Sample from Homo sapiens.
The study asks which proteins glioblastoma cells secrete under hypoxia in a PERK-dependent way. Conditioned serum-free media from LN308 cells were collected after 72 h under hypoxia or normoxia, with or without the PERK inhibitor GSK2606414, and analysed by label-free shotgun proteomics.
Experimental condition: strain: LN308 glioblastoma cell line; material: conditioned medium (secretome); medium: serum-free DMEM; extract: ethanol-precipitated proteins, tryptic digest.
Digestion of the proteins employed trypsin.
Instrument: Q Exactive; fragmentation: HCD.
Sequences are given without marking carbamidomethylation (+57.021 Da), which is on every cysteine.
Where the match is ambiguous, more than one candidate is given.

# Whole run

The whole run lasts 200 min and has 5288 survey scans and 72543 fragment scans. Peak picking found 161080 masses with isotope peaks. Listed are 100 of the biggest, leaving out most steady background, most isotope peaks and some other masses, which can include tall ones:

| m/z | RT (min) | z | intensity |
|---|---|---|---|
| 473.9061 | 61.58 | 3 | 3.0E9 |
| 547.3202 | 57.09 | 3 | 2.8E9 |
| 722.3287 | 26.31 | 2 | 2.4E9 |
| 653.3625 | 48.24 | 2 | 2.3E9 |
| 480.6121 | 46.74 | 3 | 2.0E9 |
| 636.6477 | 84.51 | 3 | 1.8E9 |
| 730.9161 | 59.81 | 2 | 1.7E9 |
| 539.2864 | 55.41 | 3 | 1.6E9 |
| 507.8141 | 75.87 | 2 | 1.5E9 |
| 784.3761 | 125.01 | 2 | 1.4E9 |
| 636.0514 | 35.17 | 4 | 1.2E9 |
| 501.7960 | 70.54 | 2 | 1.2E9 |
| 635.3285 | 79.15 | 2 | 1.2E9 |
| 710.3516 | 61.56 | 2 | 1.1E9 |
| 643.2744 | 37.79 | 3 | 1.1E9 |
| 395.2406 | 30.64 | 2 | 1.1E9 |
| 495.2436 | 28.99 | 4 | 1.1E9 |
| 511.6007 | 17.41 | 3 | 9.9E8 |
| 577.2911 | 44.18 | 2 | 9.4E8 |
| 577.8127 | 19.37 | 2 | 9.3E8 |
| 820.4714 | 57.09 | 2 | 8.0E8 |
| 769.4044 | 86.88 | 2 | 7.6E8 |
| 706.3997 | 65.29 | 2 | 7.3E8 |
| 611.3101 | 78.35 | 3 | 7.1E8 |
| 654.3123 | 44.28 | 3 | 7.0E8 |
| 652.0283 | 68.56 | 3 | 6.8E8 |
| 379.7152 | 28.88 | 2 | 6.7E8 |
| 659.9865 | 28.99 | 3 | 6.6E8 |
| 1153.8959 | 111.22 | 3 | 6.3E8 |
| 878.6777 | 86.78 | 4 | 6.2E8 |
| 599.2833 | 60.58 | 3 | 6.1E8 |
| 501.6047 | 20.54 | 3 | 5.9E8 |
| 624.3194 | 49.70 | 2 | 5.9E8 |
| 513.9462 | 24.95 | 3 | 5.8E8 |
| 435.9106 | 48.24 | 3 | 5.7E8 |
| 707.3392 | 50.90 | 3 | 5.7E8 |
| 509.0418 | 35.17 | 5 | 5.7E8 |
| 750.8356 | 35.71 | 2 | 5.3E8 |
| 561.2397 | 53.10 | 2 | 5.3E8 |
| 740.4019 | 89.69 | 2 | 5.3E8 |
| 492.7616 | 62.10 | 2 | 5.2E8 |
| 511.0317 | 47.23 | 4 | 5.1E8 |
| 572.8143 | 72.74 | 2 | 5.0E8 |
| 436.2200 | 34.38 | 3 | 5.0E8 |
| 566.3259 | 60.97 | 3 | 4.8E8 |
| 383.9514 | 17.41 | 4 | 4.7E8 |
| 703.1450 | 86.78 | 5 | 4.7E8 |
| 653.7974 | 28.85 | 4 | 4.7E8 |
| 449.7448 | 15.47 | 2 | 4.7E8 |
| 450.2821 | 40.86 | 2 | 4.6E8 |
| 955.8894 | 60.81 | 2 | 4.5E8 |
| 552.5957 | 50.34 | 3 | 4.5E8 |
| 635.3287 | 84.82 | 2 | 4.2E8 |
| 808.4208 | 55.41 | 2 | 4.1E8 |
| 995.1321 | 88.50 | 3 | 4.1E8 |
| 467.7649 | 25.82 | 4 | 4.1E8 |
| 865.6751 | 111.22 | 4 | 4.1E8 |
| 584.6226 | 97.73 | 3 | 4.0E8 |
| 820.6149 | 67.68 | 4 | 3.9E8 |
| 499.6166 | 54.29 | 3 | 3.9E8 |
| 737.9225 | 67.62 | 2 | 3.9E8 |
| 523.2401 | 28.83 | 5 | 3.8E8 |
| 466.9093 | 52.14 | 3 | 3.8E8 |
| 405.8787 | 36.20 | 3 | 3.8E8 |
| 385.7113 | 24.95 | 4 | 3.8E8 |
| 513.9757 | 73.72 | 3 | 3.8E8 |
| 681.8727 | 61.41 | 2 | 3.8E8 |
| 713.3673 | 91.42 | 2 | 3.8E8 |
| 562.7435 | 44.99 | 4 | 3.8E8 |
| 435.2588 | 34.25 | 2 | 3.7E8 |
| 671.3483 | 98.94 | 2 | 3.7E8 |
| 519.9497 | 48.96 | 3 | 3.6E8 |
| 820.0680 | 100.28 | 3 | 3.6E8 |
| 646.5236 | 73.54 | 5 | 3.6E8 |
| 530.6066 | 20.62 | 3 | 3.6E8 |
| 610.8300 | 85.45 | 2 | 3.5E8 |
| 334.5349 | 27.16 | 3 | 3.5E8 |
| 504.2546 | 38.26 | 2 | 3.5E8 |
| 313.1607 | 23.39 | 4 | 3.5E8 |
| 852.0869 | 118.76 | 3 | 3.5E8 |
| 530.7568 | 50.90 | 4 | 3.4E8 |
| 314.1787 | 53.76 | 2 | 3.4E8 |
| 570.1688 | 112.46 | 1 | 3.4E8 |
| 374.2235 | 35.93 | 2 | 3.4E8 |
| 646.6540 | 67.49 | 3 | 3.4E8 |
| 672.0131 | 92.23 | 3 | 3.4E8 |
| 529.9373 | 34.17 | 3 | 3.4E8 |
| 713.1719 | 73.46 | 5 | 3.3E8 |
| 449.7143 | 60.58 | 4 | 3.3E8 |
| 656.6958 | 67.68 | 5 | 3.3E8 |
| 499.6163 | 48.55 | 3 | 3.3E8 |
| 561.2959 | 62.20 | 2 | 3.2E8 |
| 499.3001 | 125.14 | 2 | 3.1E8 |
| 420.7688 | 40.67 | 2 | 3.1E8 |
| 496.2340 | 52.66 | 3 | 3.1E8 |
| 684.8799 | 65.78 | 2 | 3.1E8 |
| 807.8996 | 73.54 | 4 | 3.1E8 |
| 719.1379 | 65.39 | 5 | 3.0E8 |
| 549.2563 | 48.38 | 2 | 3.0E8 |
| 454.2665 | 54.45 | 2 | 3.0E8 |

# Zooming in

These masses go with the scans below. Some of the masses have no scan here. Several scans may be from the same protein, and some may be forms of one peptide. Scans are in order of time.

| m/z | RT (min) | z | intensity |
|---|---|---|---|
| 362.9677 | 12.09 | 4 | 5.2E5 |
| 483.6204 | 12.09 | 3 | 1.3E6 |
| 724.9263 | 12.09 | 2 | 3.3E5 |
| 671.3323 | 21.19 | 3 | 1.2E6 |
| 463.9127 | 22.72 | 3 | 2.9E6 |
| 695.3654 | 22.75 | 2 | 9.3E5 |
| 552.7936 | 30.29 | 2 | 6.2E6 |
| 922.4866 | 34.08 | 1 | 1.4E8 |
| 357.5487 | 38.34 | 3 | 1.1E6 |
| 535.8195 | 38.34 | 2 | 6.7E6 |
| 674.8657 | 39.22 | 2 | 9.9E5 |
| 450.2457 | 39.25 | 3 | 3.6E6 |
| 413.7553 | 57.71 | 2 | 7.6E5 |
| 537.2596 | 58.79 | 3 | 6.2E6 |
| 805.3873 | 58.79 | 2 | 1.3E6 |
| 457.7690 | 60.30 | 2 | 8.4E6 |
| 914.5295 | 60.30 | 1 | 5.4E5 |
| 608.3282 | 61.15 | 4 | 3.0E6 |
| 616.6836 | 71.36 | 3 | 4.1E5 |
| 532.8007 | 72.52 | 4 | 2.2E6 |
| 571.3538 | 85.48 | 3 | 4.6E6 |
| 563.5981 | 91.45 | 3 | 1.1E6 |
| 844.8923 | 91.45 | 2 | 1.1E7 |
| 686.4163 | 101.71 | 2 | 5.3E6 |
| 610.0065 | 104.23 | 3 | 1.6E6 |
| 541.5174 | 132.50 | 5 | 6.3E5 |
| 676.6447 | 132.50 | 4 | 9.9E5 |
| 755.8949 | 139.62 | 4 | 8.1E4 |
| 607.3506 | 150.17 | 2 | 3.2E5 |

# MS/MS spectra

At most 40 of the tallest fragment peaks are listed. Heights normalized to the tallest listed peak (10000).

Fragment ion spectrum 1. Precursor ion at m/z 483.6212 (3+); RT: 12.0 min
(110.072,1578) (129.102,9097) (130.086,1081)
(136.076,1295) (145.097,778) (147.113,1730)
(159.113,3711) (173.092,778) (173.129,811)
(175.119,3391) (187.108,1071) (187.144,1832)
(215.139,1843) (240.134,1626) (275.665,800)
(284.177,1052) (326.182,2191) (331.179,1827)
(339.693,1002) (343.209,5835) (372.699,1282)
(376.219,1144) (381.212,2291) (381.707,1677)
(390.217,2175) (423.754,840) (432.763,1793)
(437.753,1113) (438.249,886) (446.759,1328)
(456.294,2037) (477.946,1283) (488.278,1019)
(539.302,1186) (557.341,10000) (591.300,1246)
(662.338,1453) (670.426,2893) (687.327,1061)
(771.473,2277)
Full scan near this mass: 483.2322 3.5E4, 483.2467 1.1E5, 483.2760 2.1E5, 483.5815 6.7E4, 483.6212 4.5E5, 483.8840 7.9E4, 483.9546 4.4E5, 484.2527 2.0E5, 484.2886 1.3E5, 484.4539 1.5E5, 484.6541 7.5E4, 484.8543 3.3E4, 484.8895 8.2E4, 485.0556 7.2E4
Top candidate: KRHQQTITIPAR [99%]
Source protein: Complement C3 (C3, Q2UVX4, Bos taurus), a common contaminant
Peak assignments:
mz,ion
110.072,imm H
175.119,y1
187.144,internal-TI-CO
215.139,internal-TI
275.665,b4^2
326.182,y3-NH3
331.179,b5-NH3^2
339.693,b5^2
343.209,y3
381.212,b6-H2O^2
381.707,b6-NH3^2
390.217,b6^2
437.753,b7-H2O^2
438.249,b7-NH3^2
446.759,b7^2
456.294,y4
477.946,prec-NH3^3
488.278,b8-H2O^2
557.341,y5
670.426,y6
771.473,y7

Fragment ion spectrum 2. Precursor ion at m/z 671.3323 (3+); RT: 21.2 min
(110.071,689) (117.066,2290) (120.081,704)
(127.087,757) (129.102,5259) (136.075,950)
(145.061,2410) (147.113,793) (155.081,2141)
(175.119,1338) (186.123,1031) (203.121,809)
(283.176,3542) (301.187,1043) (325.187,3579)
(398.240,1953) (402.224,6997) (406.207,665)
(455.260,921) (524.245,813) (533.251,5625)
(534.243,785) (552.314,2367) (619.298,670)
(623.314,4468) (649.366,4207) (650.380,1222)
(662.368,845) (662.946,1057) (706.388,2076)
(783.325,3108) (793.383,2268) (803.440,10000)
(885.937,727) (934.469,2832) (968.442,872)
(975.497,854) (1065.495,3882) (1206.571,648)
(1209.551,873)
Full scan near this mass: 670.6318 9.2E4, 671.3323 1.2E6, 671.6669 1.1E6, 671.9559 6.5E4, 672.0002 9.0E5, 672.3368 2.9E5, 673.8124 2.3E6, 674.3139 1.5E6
Top candidate: GSPGKPGPQGSSGDPGPPGPPGK [99%]
Source protein: Collectin-12 (COLEC12, Q5KU26)
Peak assignments:
mz,ion
117.066,a2
127.087,internal-PG-CO
129.102,y1-H2O
145.061,b2
147.113,y1
155.081,internal-PG
186.123,y2-H2O
283.176,y3-H2O
301.187,y3
325.187,y7^2
398.240,y4
402.224,y9^2
406.207,internal-PGPPG
455.260,y5
524.245,internal-PGPQGS
552.314,y6
623.314,y21^3
649.366,y7
706.388,y8
793.383,y18^2
803.440,y9
885.937,y20^2
934.469,y21^2
975.497,y11
1206.571,y14
1209.551,b14

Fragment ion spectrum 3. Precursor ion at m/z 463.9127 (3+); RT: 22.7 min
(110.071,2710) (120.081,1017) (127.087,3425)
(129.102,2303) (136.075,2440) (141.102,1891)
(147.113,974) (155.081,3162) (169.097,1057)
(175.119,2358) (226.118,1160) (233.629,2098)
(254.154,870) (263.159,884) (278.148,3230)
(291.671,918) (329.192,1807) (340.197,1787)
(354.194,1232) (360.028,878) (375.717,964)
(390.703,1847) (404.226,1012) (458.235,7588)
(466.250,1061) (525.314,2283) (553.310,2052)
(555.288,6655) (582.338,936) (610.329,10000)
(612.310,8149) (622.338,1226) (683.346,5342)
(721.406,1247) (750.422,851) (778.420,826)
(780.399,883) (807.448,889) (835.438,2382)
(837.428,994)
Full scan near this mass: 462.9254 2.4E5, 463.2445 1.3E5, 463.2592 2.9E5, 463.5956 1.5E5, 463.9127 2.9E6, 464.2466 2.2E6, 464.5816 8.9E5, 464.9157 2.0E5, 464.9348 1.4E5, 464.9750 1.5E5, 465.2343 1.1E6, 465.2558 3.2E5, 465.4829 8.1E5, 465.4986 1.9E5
Top candidate: ERGPIGPAGPPGER [99%]
Source protein: Collectin-12 (COLEC12, Q5KU26)
Peak assignments:
mz,ion
127.087,internal-GP-CO
141.102,internal-PA-CO
155.081,internal-GP
169.097,internal-PA
175.119,y1
226.118,internal-GPA
278.148,y5^2
354.194,b7^2
390.703,y8^2
458.235,y4
525.314,a5
553.310,b5
555.288,y5
582.338,a6
610.329,b6
612.310,y6
683.346,y7
750.422,a8
778.420,b8
780.399,y8
807.448,a9
835.438,b9
837.428,y9

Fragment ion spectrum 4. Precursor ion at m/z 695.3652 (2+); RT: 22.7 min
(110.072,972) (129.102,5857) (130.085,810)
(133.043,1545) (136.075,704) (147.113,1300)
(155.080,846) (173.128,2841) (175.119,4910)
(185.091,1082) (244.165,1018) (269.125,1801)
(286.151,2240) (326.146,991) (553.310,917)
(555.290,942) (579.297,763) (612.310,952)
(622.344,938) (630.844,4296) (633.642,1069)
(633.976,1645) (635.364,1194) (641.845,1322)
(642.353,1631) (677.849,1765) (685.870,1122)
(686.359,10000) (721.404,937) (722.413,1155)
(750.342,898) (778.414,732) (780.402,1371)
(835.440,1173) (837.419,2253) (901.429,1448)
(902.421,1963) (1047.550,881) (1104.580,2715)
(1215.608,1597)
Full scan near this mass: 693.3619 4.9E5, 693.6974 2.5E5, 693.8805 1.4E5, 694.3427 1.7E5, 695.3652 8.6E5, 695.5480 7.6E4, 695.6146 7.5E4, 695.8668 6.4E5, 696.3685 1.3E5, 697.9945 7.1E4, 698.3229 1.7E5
The same neutral mass as scan 3, in a different charge state and at about the same time. Recurring here: scan 3's b5, b8, b9, y1, y5, y6, y8 and y9.
Top candidate: ERGPIGPAGPPGER [99%]
Source protein: Collectin-12 (COLEC12, Q5KU26)
Peak assignments:
mz,ion
155.080,internal-GP
175.119,y1
269.125,b2-NH3
286.151,b2
326.146,b3-NH3
553.310,b5
555.290,y5
612.310,y6
630.844,y13^2
686.359,prec-H2O^2
778.414,b8
780.402,y8
835.440,b9
837.419,y9
1047.550,y11
1104.580,y12
1215.608,b13

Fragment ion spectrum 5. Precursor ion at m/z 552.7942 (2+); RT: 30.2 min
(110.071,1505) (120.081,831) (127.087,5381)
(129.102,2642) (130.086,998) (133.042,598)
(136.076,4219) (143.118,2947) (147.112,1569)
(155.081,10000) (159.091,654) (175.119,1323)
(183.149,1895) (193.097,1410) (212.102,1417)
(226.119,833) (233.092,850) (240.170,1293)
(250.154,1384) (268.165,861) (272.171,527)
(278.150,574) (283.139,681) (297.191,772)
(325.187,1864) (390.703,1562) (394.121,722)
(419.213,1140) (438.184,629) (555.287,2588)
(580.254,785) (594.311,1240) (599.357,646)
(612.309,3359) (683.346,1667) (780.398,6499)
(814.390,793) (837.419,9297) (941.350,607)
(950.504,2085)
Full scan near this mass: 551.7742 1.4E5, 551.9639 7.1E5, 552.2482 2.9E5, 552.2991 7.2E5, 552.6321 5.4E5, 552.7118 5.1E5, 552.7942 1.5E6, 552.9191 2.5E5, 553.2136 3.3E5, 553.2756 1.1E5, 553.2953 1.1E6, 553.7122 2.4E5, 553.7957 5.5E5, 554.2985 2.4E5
Compared with scan 4, this peptide measures about 285.14 Da lighter. Recurring here: that scan's y1, y5, y6, y8 and y9. Shifted by that mass: scan 4's b5 to 268.165 (b3 here).
Top candidate: GPIGPAGPPGER [99%]
Source protein: Collectin-12 (COLEC12, Q5KU26)
Peak assignments:
mz,ion
127.087,a2
155.081,b2
175.119,y1
226.119,internal-GPA
240.170,a3
250.154,b3-H2O
268.165,b3
283.139,internal-GPAG
297.191,a4
325.187,b4
390.703,y8^2
419.213,y9^2
555.287,y5
612.309,y6
683.346,y7
780.398,y8
837.419,y9
950.504,y10

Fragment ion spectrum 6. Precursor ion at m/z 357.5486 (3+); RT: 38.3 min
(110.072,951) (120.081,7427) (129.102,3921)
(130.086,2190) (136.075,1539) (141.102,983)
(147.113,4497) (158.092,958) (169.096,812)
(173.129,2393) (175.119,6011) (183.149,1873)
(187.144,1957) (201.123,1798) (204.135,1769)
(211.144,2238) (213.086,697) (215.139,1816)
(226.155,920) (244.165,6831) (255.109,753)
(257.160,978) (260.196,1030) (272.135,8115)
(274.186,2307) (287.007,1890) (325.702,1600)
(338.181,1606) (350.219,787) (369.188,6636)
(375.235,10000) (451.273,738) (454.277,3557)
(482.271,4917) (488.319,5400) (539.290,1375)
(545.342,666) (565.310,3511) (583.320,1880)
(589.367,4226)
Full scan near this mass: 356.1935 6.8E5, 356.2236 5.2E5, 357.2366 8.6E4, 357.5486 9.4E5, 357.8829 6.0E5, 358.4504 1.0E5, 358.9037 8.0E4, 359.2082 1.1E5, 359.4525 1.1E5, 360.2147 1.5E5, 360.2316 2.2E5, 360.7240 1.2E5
Top candidate: RDPLTITVR [99%]
Source protein: Complement C3 (C3, Q2UVX4, Bos taurus), a common contaminant
Peak assignments:
mz,ion
158.092,y1-NH3
173.129,internal-TV-CO
175.119,y1
183.149,internal-PL-CO
187.144,internal-LT-CO
201.123,internal-TV
211.144,internal-PL
213.086,internal-DP
215.139,internal-LT
255.109,b2-NH3
257.160,y2-NH3
272.135,b2
274.186,y2
369.188,b3
375.235,y3
454.277,a4
482.271,b4
488.319,y4
565.310,b5-H2O
583.320,b5
589.367,y5

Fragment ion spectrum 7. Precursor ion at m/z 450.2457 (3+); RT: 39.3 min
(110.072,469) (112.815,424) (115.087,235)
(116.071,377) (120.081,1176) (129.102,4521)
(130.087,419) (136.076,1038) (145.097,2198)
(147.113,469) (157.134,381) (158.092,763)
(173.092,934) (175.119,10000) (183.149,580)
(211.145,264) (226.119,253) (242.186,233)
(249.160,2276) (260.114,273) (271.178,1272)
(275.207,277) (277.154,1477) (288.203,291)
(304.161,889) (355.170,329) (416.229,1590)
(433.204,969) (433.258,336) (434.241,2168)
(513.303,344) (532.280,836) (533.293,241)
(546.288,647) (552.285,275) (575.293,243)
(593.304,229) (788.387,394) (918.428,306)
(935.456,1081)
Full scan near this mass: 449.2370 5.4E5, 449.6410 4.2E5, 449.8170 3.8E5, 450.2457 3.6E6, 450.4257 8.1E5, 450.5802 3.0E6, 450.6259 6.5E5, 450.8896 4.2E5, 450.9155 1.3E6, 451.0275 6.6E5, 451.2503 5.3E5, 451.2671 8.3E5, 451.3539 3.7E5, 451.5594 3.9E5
Top candidate: TAIKFNQLEER [99%]
Source protein: Collectin-12 (COLEC12, Q5KU26)
Peak assignments:
mz,ion
120.081,imm F
145.097,a2
158.092,y1-NH3
173.092,b2
175.119,y1
242.186,internal-IK
304.161,y2
433.204,y3
532.280,y8^2
546.288,y4
788.387,y6
918.428,y7-NH3
935.456,y7

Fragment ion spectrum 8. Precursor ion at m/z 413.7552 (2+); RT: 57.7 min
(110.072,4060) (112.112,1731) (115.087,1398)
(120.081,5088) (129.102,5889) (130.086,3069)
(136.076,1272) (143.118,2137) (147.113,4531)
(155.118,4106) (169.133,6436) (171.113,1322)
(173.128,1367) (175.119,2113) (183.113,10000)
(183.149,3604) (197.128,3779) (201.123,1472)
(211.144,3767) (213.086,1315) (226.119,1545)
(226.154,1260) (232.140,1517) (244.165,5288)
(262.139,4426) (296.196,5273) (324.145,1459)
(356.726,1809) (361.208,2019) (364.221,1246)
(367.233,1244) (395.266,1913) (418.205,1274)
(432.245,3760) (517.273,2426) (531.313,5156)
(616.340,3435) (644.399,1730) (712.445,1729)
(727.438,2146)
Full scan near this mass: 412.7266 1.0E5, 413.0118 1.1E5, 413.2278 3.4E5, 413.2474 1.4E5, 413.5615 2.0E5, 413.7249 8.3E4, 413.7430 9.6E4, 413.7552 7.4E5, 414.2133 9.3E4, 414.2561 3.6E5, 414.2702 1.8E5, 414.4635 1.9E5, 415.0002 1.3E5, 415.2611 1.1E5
Top candidate: unknown

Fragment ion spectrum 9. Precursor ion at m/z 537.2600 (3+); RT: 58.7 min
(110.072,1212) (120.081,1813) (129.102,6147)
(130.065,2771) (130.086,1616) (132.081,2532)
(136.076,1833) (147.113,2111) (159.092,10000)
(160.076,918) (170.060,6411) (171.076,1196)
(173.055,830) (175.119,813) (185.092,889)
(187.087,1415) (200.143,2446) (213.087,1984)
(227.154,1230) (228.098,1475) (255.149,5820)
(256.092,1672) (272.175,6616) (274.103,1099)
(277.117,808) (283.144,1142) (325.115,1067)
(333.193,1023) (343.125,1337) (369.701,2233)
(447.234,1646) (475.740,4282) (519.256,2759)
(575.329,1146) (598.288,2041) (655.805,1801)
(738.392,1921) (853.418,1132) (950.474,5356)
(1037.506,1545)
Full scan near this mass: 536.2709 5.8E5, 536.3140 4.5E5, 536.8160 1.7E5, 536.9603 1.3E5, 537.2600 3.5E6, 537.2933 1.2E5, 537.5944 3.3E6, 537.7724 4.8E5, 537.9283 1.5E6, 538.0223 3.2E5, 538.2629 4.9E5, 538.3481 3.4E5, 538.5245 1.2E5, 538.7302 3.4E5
Top candidate: WLDGTSPDYKNWK [99%]
Source protein: Collectin-12 (COLEC12, Q5KU26)
Peak assignments:
mz,ion
129.102,y1-H2O
130.086,y1-NH3
136.076,imm Y
147.113,y1
159.092,imm W
173.055,internal-DG
185.092,internal-SP
213.087,internal-PD
256.092,internal-DGT-H2O
272.175,a2
274.103,internal-DGT
333.193,y2
369.701,y5^2
447.234,y3
475.740,y7^2
519.256,y8^2
575.329,y4
598.288,y10^2
655.805,y11^2
738.392,y5
853.418,y6
950.474,y7
1037.506,y8

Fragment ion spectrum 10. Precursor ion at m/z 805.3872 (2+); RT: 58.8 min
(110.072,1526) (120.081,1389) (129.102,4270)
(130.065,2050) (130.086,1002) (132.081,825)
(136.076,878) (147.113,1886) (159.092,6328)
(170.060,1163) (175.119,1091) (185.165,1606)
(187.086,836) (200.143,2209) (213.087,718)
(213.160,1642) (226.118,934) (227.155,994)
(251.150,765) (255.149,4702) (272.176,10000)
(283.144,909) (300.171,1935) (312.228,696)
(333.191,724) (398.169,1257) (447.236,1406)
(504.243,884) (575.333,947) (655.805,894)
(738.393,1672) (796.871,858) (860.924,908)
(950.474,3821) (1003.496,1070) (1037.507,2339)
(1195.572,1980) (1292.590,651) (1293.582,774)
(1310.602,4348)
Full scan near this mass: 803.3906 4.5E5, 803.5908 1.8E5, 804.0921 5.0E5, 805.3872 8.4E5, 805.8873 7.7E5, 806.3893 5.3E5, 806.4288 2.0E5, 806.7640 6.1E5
Same neutral mass as scan 9, at another charge and at about the same time. Shared peaks include scan 9's y1, y2, y3, y4, y5, y7, y8 and y11^2.
Top candidate: WLDGTSPDYKNWK [99%]
Source protein: Collectin-12 (COLEC12, Q5KU26)
Peak assignments:
mz,ion
129.102,y1-H2O
130.086,y1-NH3
136.076,imm Y
147.113,y1
159.092,imm W
213.087,internal-PD
272.176,a2
300.171,b2
333.191,y2
447.236,y3
504.243,internal-PDYK
575.333,y4
655.805,y11^2
738.393,y5
796.871,prec-NH3^2
950.474,y7
1037.507,y8
1195.572,y10
1292.590,y11-H2O
1293.582,y11-NH3
1310.602,y11

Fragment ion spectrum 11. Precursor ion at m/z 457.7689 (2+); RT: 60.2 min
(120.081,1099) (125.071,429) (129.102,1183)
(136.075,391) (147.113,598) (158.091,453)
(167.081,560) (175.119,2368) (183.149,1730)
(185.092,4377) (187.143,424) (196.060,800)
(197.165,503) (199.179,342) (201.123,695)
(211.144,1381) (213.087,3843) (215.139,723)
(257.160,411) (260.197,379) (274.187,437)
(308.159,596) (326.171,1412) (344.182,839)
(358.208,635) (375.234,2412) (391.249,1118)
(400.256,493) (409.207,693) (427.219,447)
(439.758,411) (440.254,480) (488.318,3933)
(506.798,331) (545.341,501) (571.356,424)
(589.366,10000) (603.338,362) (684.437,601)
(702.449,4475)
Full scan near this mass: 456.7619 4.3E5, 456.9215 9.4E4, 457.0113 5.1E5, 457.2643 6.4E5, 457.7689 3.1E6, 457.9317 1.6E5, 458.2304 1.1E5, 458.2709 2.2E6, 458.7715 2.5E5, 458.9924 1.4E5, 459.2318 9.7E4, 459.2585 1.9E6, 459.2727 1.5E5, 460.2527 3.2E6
Against scan 6, the neutral mass is about 156.10 Da lighter. Recurring here: scan 6's y1, y2, y3, y4 and y5. Moved by the same mass: that scan's b3 to 213.087 (b2 here), b4 to 326.171 (b3 here), b5 to 427.219 (b4 here).
Top candidate: DPLTITVR [99%]
Source protein: Complement C3 (C3, Q2UVX4, Bos taurus), a common contaminant
Peak assignments:
mz,ion
158.091,y1-NH3
175.119,y1
183.149,internal-PL-CO
185.092,a2
187.143,internal-LT-CO
201.123,internal-TV
211.144,internal-PL
213.087,b2
215.139,internal-LT
257.160,y2-NH3
274.187,y2
308.159,b3-H2O
326.171,b3
358.208,y3-NH3
375.234,y3
391.249,y7-H2O^2
400.256,y7^2
409.207,b4-H2O
427.219,b4
488.318,y4
571.356,y5-H2O
589.366,y5
684.437,y6-H2O
702.449,y6

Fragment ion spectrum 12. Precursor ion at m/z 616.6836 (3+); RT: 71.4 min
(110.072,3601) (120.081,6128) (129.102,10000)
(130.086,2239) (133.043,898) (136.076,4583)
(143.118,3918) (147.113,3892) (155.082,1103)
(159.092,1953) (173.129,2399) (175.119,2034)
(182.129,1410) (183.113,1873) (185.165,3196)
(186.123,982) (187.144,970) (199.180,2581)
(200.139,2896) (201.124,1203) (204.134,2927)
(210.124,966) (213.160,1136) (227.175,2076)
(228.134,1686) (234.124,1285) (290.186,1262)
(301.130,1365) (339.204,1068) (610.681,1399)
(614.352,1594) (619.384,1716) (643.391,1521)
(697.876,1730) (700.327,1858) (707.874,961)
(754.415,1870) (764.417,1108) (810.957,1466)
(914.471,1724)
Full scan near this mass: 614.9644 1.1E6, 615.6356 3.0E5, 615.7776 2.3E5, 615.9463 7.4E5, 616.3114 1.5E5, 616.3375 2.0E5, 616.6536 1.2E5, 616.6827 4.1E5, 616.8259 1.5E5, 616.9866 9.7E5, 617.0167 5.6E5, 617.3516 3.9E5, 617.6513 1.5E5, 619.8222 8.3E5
Top candidate: QVLLN[Ammonia-loss]GVQPSRADALVGK [25%]; QVLLNGVQ[Ammonia-loss]PSRADALVGK [10%]
Source protein: Complement C3 (C3, Q2UVX4, Bos taurus), a common contaminant, if the peptide is right
Peak assignments, assuming the first:
mz,ion
129.102,y1-H2O
130.086,y1-NH3
147.113,y1
186.123,y2-H2O
200.139,a2
204.134,y2
210.124,b2-H2O
228.134,b2
610.681,prec-H2O^3
697.876,y14^2
707.874,b14-H2O^2
754.415,y15^2
764.417,b15-H2O^2
810.957,y16^2

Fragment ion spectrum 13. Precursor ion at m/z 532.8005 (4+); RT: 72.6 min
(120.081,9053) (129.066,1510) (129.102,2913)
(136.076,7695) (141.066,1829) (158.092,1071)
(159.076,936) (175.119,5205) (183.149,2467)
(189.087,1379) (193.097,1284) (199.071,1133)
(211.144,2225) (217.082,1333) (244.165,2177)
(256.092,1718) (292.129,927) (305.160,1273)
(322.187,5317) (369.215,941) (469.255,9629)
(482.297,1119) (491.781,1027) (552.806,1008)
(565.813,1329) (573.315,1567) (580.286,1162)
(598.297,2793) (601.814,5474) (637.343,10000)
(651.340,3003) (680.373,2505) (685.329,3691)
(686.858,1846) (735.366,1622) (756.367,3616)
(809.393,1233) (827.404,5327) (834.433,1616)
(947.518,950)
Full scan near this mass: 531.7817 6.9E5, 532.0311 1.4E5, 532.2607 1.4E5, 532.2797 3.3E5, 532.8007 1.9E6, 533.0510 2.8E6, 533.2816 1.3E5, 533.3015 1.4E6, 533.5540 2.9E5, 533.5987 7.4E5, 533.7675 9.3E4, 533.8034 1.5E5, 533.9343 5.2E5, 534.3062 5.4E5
Top candidate: TGIPIVTSPYQIHFTKTPK [90%]
Source protein: Complement C3 (C3, Q2UVX4, Bos taurus), a common contaminant
Peak assignments:
mz,ion
120.081,imm F
129.102,y1-H2O
136.076,imm Y
141.066,b2-H2O
159.076,b2
244.165,y2
369.215,b4
482.297,b5
680.373,y11^2

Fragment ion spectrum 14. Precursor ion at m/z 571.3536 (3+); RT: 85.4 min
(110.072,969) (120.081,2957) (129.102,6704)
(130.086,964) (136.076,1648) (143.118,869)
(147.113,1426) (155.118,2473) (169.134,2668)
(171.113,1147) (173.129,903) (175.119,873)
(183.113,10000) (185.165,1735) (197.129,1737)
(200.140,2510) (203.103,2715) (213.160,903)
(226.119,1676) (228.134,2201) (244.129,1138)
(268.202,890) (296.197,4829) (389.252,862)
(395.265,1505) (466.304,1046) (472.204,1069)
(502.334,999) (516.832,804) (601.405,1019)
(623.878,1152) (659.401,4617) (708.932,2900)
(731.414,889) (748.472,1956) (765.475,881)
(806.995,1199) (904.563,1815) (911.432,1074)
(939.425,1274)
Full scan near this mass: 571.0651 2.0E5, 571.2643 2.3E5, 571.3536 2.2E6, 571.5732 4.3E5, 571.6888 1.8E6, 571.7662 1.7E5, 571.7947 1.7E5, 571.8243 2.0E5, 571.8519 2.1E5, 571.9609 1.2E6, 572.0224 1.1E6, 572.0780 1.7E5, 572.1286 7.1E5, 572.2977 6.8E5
Top candidate: [Delta:H(2)C(2)]-VGLVAVDKGVFVLNKK [85%]
Source protein: Complement C3 (C3, Q2UVX4, Bos taurus), a common contaminant
Peak assignments:
mz,ion
120.081,imm F
129.102,y1-H2O
130.086,y1-NH3
143.118,internal-GL-CO
147.113,y1
155.118,a2
171.113,internal-GL
183.113,b2
185.165,internal-LV-CO
200.140,internal-LN-CO
213.160,internal-LV
228.134,internal-LN
244.129,internal-DK
268.202,a3
296.197,b3
389.252,y3
395.265,b4
466.304,b5
502.334,y4
516.832,y9^2
601.405,y5
623.878,y11^2
659.401,y12^2
708.932,y13^2
748.472,y6
765.475,y14^2
904.563,y8

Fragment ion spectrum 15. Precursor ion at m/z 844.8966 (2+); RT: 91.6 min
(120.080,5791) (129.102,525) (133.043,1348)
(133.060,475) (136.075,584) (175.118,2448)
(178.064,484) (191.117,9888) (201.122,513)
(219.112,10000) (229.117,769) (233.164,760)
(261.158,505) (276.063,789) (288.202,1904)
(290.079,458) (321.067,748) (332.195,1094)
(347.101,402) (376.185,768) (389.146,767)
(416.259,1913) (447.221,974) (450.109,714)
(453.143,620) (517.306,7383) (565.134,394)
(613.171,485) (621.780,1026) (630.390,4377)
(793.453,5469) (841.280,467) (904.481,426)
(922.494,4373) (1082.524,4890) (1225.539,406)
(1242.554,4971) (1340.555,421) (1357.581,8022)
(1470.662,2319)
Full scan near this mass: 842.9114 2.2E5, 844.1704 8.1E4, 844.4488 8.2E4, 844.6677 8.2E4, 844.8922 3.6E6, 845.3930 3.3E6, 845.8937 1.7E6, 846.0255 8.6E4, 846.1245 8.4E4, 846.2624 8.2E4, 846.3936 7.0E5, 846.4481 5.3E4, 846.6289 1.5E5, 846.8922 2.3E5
Top candidate: AFLDCCEYITQLR [90%]
Source protein: Complement C3 (C3, Q2UVX4, Bos taurus), a common contaminant
Peak assignments:
mz,ion
120.080,imm F
133.043,imm C(cam)
136.075,imm Y
175.118,y1
191.117,a2
201.122,internal-LD-CO
219.112,b2
229.117,internal-LD
233.164,internal-FL-CO
261.158,internal-FL
276.063,internal-DC
288.202,y2
290.079,internal-CE
321.067,internal-CC
332.195,b3
376.185,internal-FLD
389.146,internal-LDC
416.259,y3
447.221,b4
450.109,internal-CCE
453.143,internal-CEY
517.306,y4
565.134,internal-DCCE
613.171,internal-CCEY
621.780,y9^2
630.390,y5
793.453,y6
904.481,y7-H2O
922.494,y7
1082.524,y8
1225.539,y9-NH3
1242.554,y9
1340.555,y10-NH3
1357.581,y10
1470.662,y11

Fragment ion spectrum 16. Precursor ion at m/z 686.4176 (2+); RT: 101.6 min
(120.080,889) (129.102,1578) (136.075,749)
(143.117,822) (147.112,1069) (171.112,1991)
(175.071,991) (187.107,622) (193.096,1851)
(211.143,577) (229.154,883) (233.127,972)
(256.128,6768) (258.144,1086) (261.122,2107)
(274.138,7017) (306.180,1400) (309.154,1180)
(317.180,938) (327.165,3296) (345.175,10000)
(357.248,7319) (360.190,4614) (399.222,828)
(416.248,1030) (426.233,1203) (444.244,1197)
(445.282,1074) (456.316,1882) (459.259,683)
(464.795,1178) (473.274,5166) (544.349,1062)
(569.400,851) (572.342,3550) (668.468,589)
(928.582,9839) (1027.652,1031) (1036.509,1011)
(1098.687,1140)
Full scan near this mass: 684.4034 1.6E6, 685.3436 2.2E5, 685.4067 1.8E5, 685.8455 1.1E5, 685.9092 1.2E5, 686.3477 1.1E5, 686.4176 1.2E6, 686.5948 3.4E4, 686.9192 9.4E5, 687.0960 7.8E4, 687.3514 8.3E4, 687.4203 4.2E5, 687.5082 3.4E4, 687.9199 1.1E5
Top candidate: SSVAVPYVIVPLK [99%]
Source protein: Complement C3 (C3, Q2UVX4, Bos taurus), a common contaminant
Peak assignments:
mz,ion
129.102,y1-H2O
136.075,imm Y
143.117,internal-VA-CO
147.112,y1
171.112,internal-VA
175.071,b2
187.107,internal-SV
211.143,internal-PL
233.127,internal-PY-CO
256.128,b3-H2O
258.144,internal-SVA
261.122,internal-PY
274.138,b3
317.180,a4
327.165,b4-H2O
345.175,b4
357.248,y3
360.190,internal-VPY
416.248,a5
426.233,b5-H2O
444.244,b5
456.316,y4
459.259,internal-VPYV
464.795,y8^2
473.274,internal-PYVI
569.400,y5
572.342,internal-PYVIV
668.468,y6
928.582,y8
1027.652,y9
1098.687,y10

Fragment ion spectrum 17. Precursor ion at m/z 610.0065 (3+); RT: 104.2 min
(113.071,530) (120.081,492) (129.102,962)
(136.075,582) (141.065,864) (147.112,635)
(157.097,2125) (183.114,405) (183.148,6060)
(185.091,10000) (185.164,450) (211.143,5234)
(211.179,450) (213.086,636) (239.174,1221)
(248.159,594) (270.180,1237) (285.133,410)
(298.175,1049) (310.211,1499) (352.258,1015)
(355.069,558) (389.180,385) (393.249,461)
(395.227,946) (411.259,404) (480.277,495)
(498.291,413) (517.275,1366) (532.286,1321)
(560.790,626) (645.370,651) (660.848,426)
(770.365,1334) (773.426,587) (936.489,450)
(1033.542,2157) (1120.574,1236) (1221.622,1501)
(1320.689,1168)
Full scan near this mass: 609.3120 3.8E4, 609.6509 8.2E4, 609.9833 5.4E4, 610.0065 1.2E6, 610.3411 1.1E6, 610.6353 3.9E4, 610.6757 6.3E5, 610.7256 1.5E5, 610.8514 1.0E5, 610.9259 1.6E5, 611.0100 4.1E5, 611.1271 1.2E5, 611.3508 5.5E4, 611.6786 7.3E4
Top candidate: [Delta:H(2)C(2)]-TGIPIVTSPYQIHFTK [80%]
Source protein: Complement C3 (C3, Q2UVX4, Bos taurus), a common contaminant, if the peptide is right
Peak assignments:
mz,ion
120.081,imm F
129.102,y1-H2O
136.075,imm Y
147.112,y1
157.097,a2
183.148,internal-IP-CO
185.091,b2
211.143,internal-IP
248.159,y2
270.180,a3
285.133,internal-HF
298.175,b3
310.211,internal-PIV
389.180,internal-PYQ
395.227,b4
411.259,internal-PIVT
498.291,internal-PIVTS
517.275,y8^2
532.286,y4
560.790,y9^2
645.370,y5
660.848,y11^2
773.426,y6
936.489,y7
1033.542,y8
1120.574,y9
1221.622,y10
1320.689,y11

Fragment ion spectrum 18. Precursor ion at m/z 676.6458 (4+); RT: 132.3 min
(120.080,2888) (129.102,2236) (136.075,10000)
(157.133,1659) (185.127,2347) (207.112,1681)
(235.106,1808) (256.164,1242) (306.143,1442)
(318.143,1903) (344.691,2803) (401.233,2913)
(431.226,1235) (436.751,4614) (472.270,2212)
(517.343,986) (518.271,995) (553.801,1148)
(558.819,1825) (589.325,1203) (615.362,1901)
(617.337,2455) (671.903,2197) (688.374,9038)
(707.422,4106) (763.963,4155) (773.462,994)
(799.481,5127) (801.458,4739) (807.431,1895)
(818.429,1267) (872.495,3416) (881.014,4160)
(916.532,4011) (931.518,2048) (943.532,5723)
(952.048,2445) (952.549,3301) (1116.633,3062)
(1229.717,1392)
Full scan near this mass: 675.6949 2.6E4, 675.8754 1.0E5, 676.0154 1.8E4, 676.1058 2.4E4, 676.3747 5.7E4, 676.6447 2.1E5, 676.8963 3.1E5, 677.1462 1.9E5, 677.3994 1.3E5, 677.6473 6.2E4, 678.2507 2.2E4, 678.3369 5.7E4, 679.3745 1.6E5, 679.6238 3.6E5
Top candidate: RPYTVAIAAYALALLGKLEGDRLTK [99%]
Source protein: Complement C3 (C3, Q2UVX4, Bos taurus), a common contaminant
Peak assignments:
mz,ion
129.102,y1-H2O
136.075,imm Y
157.133,internal-AI-CO
185.127,internal-AI
207.112,internal-AY-CO
235.106,internal-AY
256.164,internal-AIA
306.143,internal-AAY
344.691,b6^2
401.233,b7^2
436.751,b8^2
472.270,b9^2
517.343,y4
518.271,b4
553.801,b10^2
558.819,y10^2
589.325,b11^2
615.362,y11^2
617.337,b5
671.903,y12^2
688.374,b6
707.422,y13^2
763.963,y14^2
773.462,a7
799.481,y15^2
801.458,b7
818.429,y7
872.495,b8
881.014,y16^2
916.532,y17^2
931.518,y8
943.532,b9
952.048,y18^2
952.549,y18^2 iso1
1116.633,y10
1229.717,y11

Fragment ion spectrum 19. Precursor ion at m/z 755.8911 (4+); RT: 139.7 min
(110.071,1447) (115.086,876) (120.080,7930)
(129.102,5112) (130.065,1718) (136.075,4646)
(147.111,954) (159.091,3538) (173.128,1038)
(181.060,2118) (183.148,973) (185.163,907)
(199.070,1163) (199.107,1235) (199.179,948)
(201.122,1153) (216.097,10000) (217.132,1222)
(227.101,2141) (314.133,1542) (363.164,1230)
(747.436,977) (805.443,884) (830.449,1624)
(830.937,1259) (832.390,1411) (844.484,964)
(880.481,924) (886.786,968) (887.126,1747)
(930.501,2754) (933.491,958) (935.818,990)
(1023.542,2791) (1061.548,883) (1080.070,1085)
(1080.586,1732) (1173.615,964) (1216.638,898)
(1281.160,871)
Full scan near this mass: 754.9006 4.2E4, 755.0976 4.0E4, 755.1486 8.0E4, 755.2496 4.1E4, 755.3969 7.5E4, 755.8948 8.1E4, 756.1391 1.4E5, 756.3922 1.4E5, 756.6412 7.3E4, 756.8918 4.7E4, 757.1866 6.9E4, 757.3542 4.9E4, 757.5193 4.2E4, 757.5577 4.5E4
Top candidate: SQFPESWLWTVIEDLKQADKNGISTK [90%]
Source protein: Complement C3 (C3, Q2UVX4, Bos taurus), a common contaminant
Peak assignments:
mz,ion
120.080,imm F
129.102,y1-H2O
147.111,y1
159.091,imm W
173.128,internal-TV-CO
199.070,b2-NH3
199.107,internal-PE-CO
201.122,internal-TV
216.097,b2
227.101,internal-PE
314.133,internal-PES
363.164,b3
747.436,y7
830.449,y15^2
886.786,y23^3
887.126,y23^3 iso1
930.501,y17^2
933.491,y9
935.818,y24^3
1023.542,y18^2
1061.548,y10
1080.070,y19^2
1216.638,y21^2
1281.160,y22^2

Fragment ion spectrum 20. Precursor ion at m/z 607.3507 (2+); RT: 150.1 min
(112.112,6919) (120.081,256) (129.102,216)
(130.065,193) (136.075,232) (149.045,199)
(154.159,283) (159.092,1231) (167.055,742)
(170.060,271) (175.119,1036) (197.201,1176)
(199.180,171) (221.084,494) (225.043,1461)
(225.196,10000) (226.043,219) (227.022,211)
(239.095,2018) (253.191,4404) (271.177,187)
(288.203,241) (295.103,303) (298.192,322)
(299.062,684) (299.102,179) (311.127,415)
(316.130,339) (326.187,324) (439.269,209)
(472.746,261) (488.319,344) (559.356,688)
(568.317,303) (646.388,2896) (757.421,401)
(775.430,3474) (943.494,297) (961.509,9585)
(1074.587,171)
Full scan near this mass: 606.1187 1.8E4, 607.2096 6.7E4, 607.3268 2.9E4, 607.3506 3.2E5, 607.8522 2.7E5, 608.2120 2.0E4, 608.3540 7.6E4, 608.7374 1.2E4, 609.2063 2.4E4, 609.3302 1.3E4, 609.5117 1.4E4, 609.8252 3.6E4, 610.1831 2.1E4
Top candidate: [Delta:H(2)C(2)]-ILWESASLLR [85%]
Source protein: Complement C3 (C3, Q2UVX4, Bos taurus), a common contaminant
Peak assignments:
mz,ion
112.112,a1
159.092,imm W
175.119,y1
225.196,a2
253.191,b2
271.177,y2-NH3
288.203,y2
316.130,internal-WE
439.269,b3
472.746,y8-NH3^2
488.319,y4
559.356,y5
568.317,b4
646.388,y6
757.421,y7-H2O
775.430,y7
943.494,y8-H2O
961.509,y8
1074.587,y9

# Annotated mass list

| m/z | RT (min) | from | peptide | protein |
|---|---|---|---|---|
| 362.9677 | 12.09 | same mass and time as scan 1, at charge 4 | KRHQQTITIPAR | C3 of Bos taurus, a contaminant |
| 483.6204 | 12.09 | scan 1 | KRHQQTITIPAR | C3 of Bos taurus, a contaminant |
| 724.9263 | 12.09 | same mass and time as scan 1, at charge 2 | KRHQQTITIPAR | C3 of Bos taurus, a contaminant |
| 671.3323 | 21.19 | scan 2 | GSPGKPGPQGSSGDPGPPGPPGK | COLEC12 |
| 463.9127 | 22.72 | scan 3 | ERGPIGPAGPPGER | COLEC12 |
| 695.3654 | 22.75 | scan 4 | ERGPIGPAGPPGER | COLEC12 |
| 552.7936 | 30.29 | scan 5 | GPIGPAGPPGER | COLEC12 |
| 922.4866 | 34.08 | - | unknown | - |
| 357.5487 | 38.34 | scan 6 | RDPLTITVR | C3 of Bos taurus, a contaminant |
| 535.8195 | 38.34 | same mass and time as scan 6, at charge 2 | RDPLTITVR | C3 of Bos taurus, a contaminant |
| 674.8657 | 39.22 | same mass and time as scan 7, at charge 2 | TAIKFNQLEER | COLEC12 |
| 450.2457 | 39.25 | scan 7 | TAIKFNQLEER | COLEC12 |
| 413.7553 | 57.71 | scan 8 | unknown | - |
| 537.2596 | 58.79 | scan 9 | WLDGTSPDYKNWK | COLEC12 |
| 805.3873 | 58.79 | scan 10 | WLDGTSPDYKNWK | COLEC12 |
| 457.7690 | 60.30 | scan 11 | DPLTITVR | C3 of Bos taurus, a contaminant |
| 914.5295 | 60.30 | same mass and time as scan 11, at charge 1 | DPLTITVR | C3 of Bos taurus, a contaminant |
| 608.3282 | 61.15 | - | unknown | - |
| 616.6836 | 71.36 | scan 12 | QVLLN[Ammonia-loss]GVQPSRADALVGK (only a guess) | C3 of Bos taurus, a contaminant, if the peptide is right |
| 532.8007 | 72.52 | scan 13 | TGIPIVTSPYQIHFTKTPK | C3 of Bos taurus, a contaminant |
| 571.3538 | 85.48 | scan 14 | [Delta:H(2)C(2)]-VGLVAVDKGVFVLNKK | C3 of Bos taurus, a contaminant |
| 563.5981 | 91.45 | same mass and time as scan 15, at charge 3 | AFLDCCEYITQLR | C3 of Bos taurus, a contaminant |
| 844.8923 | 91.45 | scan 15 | AFLDCCEYITQLR | C3 of Bos taurus, a contaminant |
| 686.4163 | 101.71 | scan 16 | SSVAVPYVIVPLK | C3 of Bos taurus, a contaminant |
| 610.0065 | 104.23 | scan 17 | [Delta:H(2)C(2)]-TGIPIVTSPYQIHFTK (uncertain) | C3 of Bos taurus, a contaminant, if the peptide is right |
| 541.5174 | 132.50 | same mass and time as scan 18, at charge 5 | RPYTVAIAAYALALLGKLEGDRLTK | C3 of Bos taurus, a contaminant |
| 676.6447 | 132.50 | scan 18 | RPYTVAIAAYALALLGKLEGDRLTK | C3 of Bos taurus, a contaminant |
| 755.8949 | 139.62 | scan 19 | SQFPESWLWTVIEDLKQADKNGISTK | C3 of Bos taurus, a contaminant |
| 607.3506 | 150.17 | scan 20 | [Delta:H(2)C(2)]-ILWESASLLR | C3 of Bos taurus, a contaminant |

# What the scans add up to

- Scans 1, 6, 11, 13, 14, 15, 16, 18, 19 and 20: 10 peptides of Complement C3 (C3, Q2UVX4, Bos taurus), a common contaminant. These scans cover residues 343-361, 415-423, 591-606, 721-733, 763-788, 879-903, 1184-1208 and 1310-1319 of its 1661 residues. Scans 12 and 17 may belong here too.
- Scans 2, 3, 4, 5, 7, 9 and 10: 5 peptides of Collectin-12 (COLEC12, Q5KU26). These scans cover residues 325-335, 483-496, 512-534 and 679-691 of its 742 residues.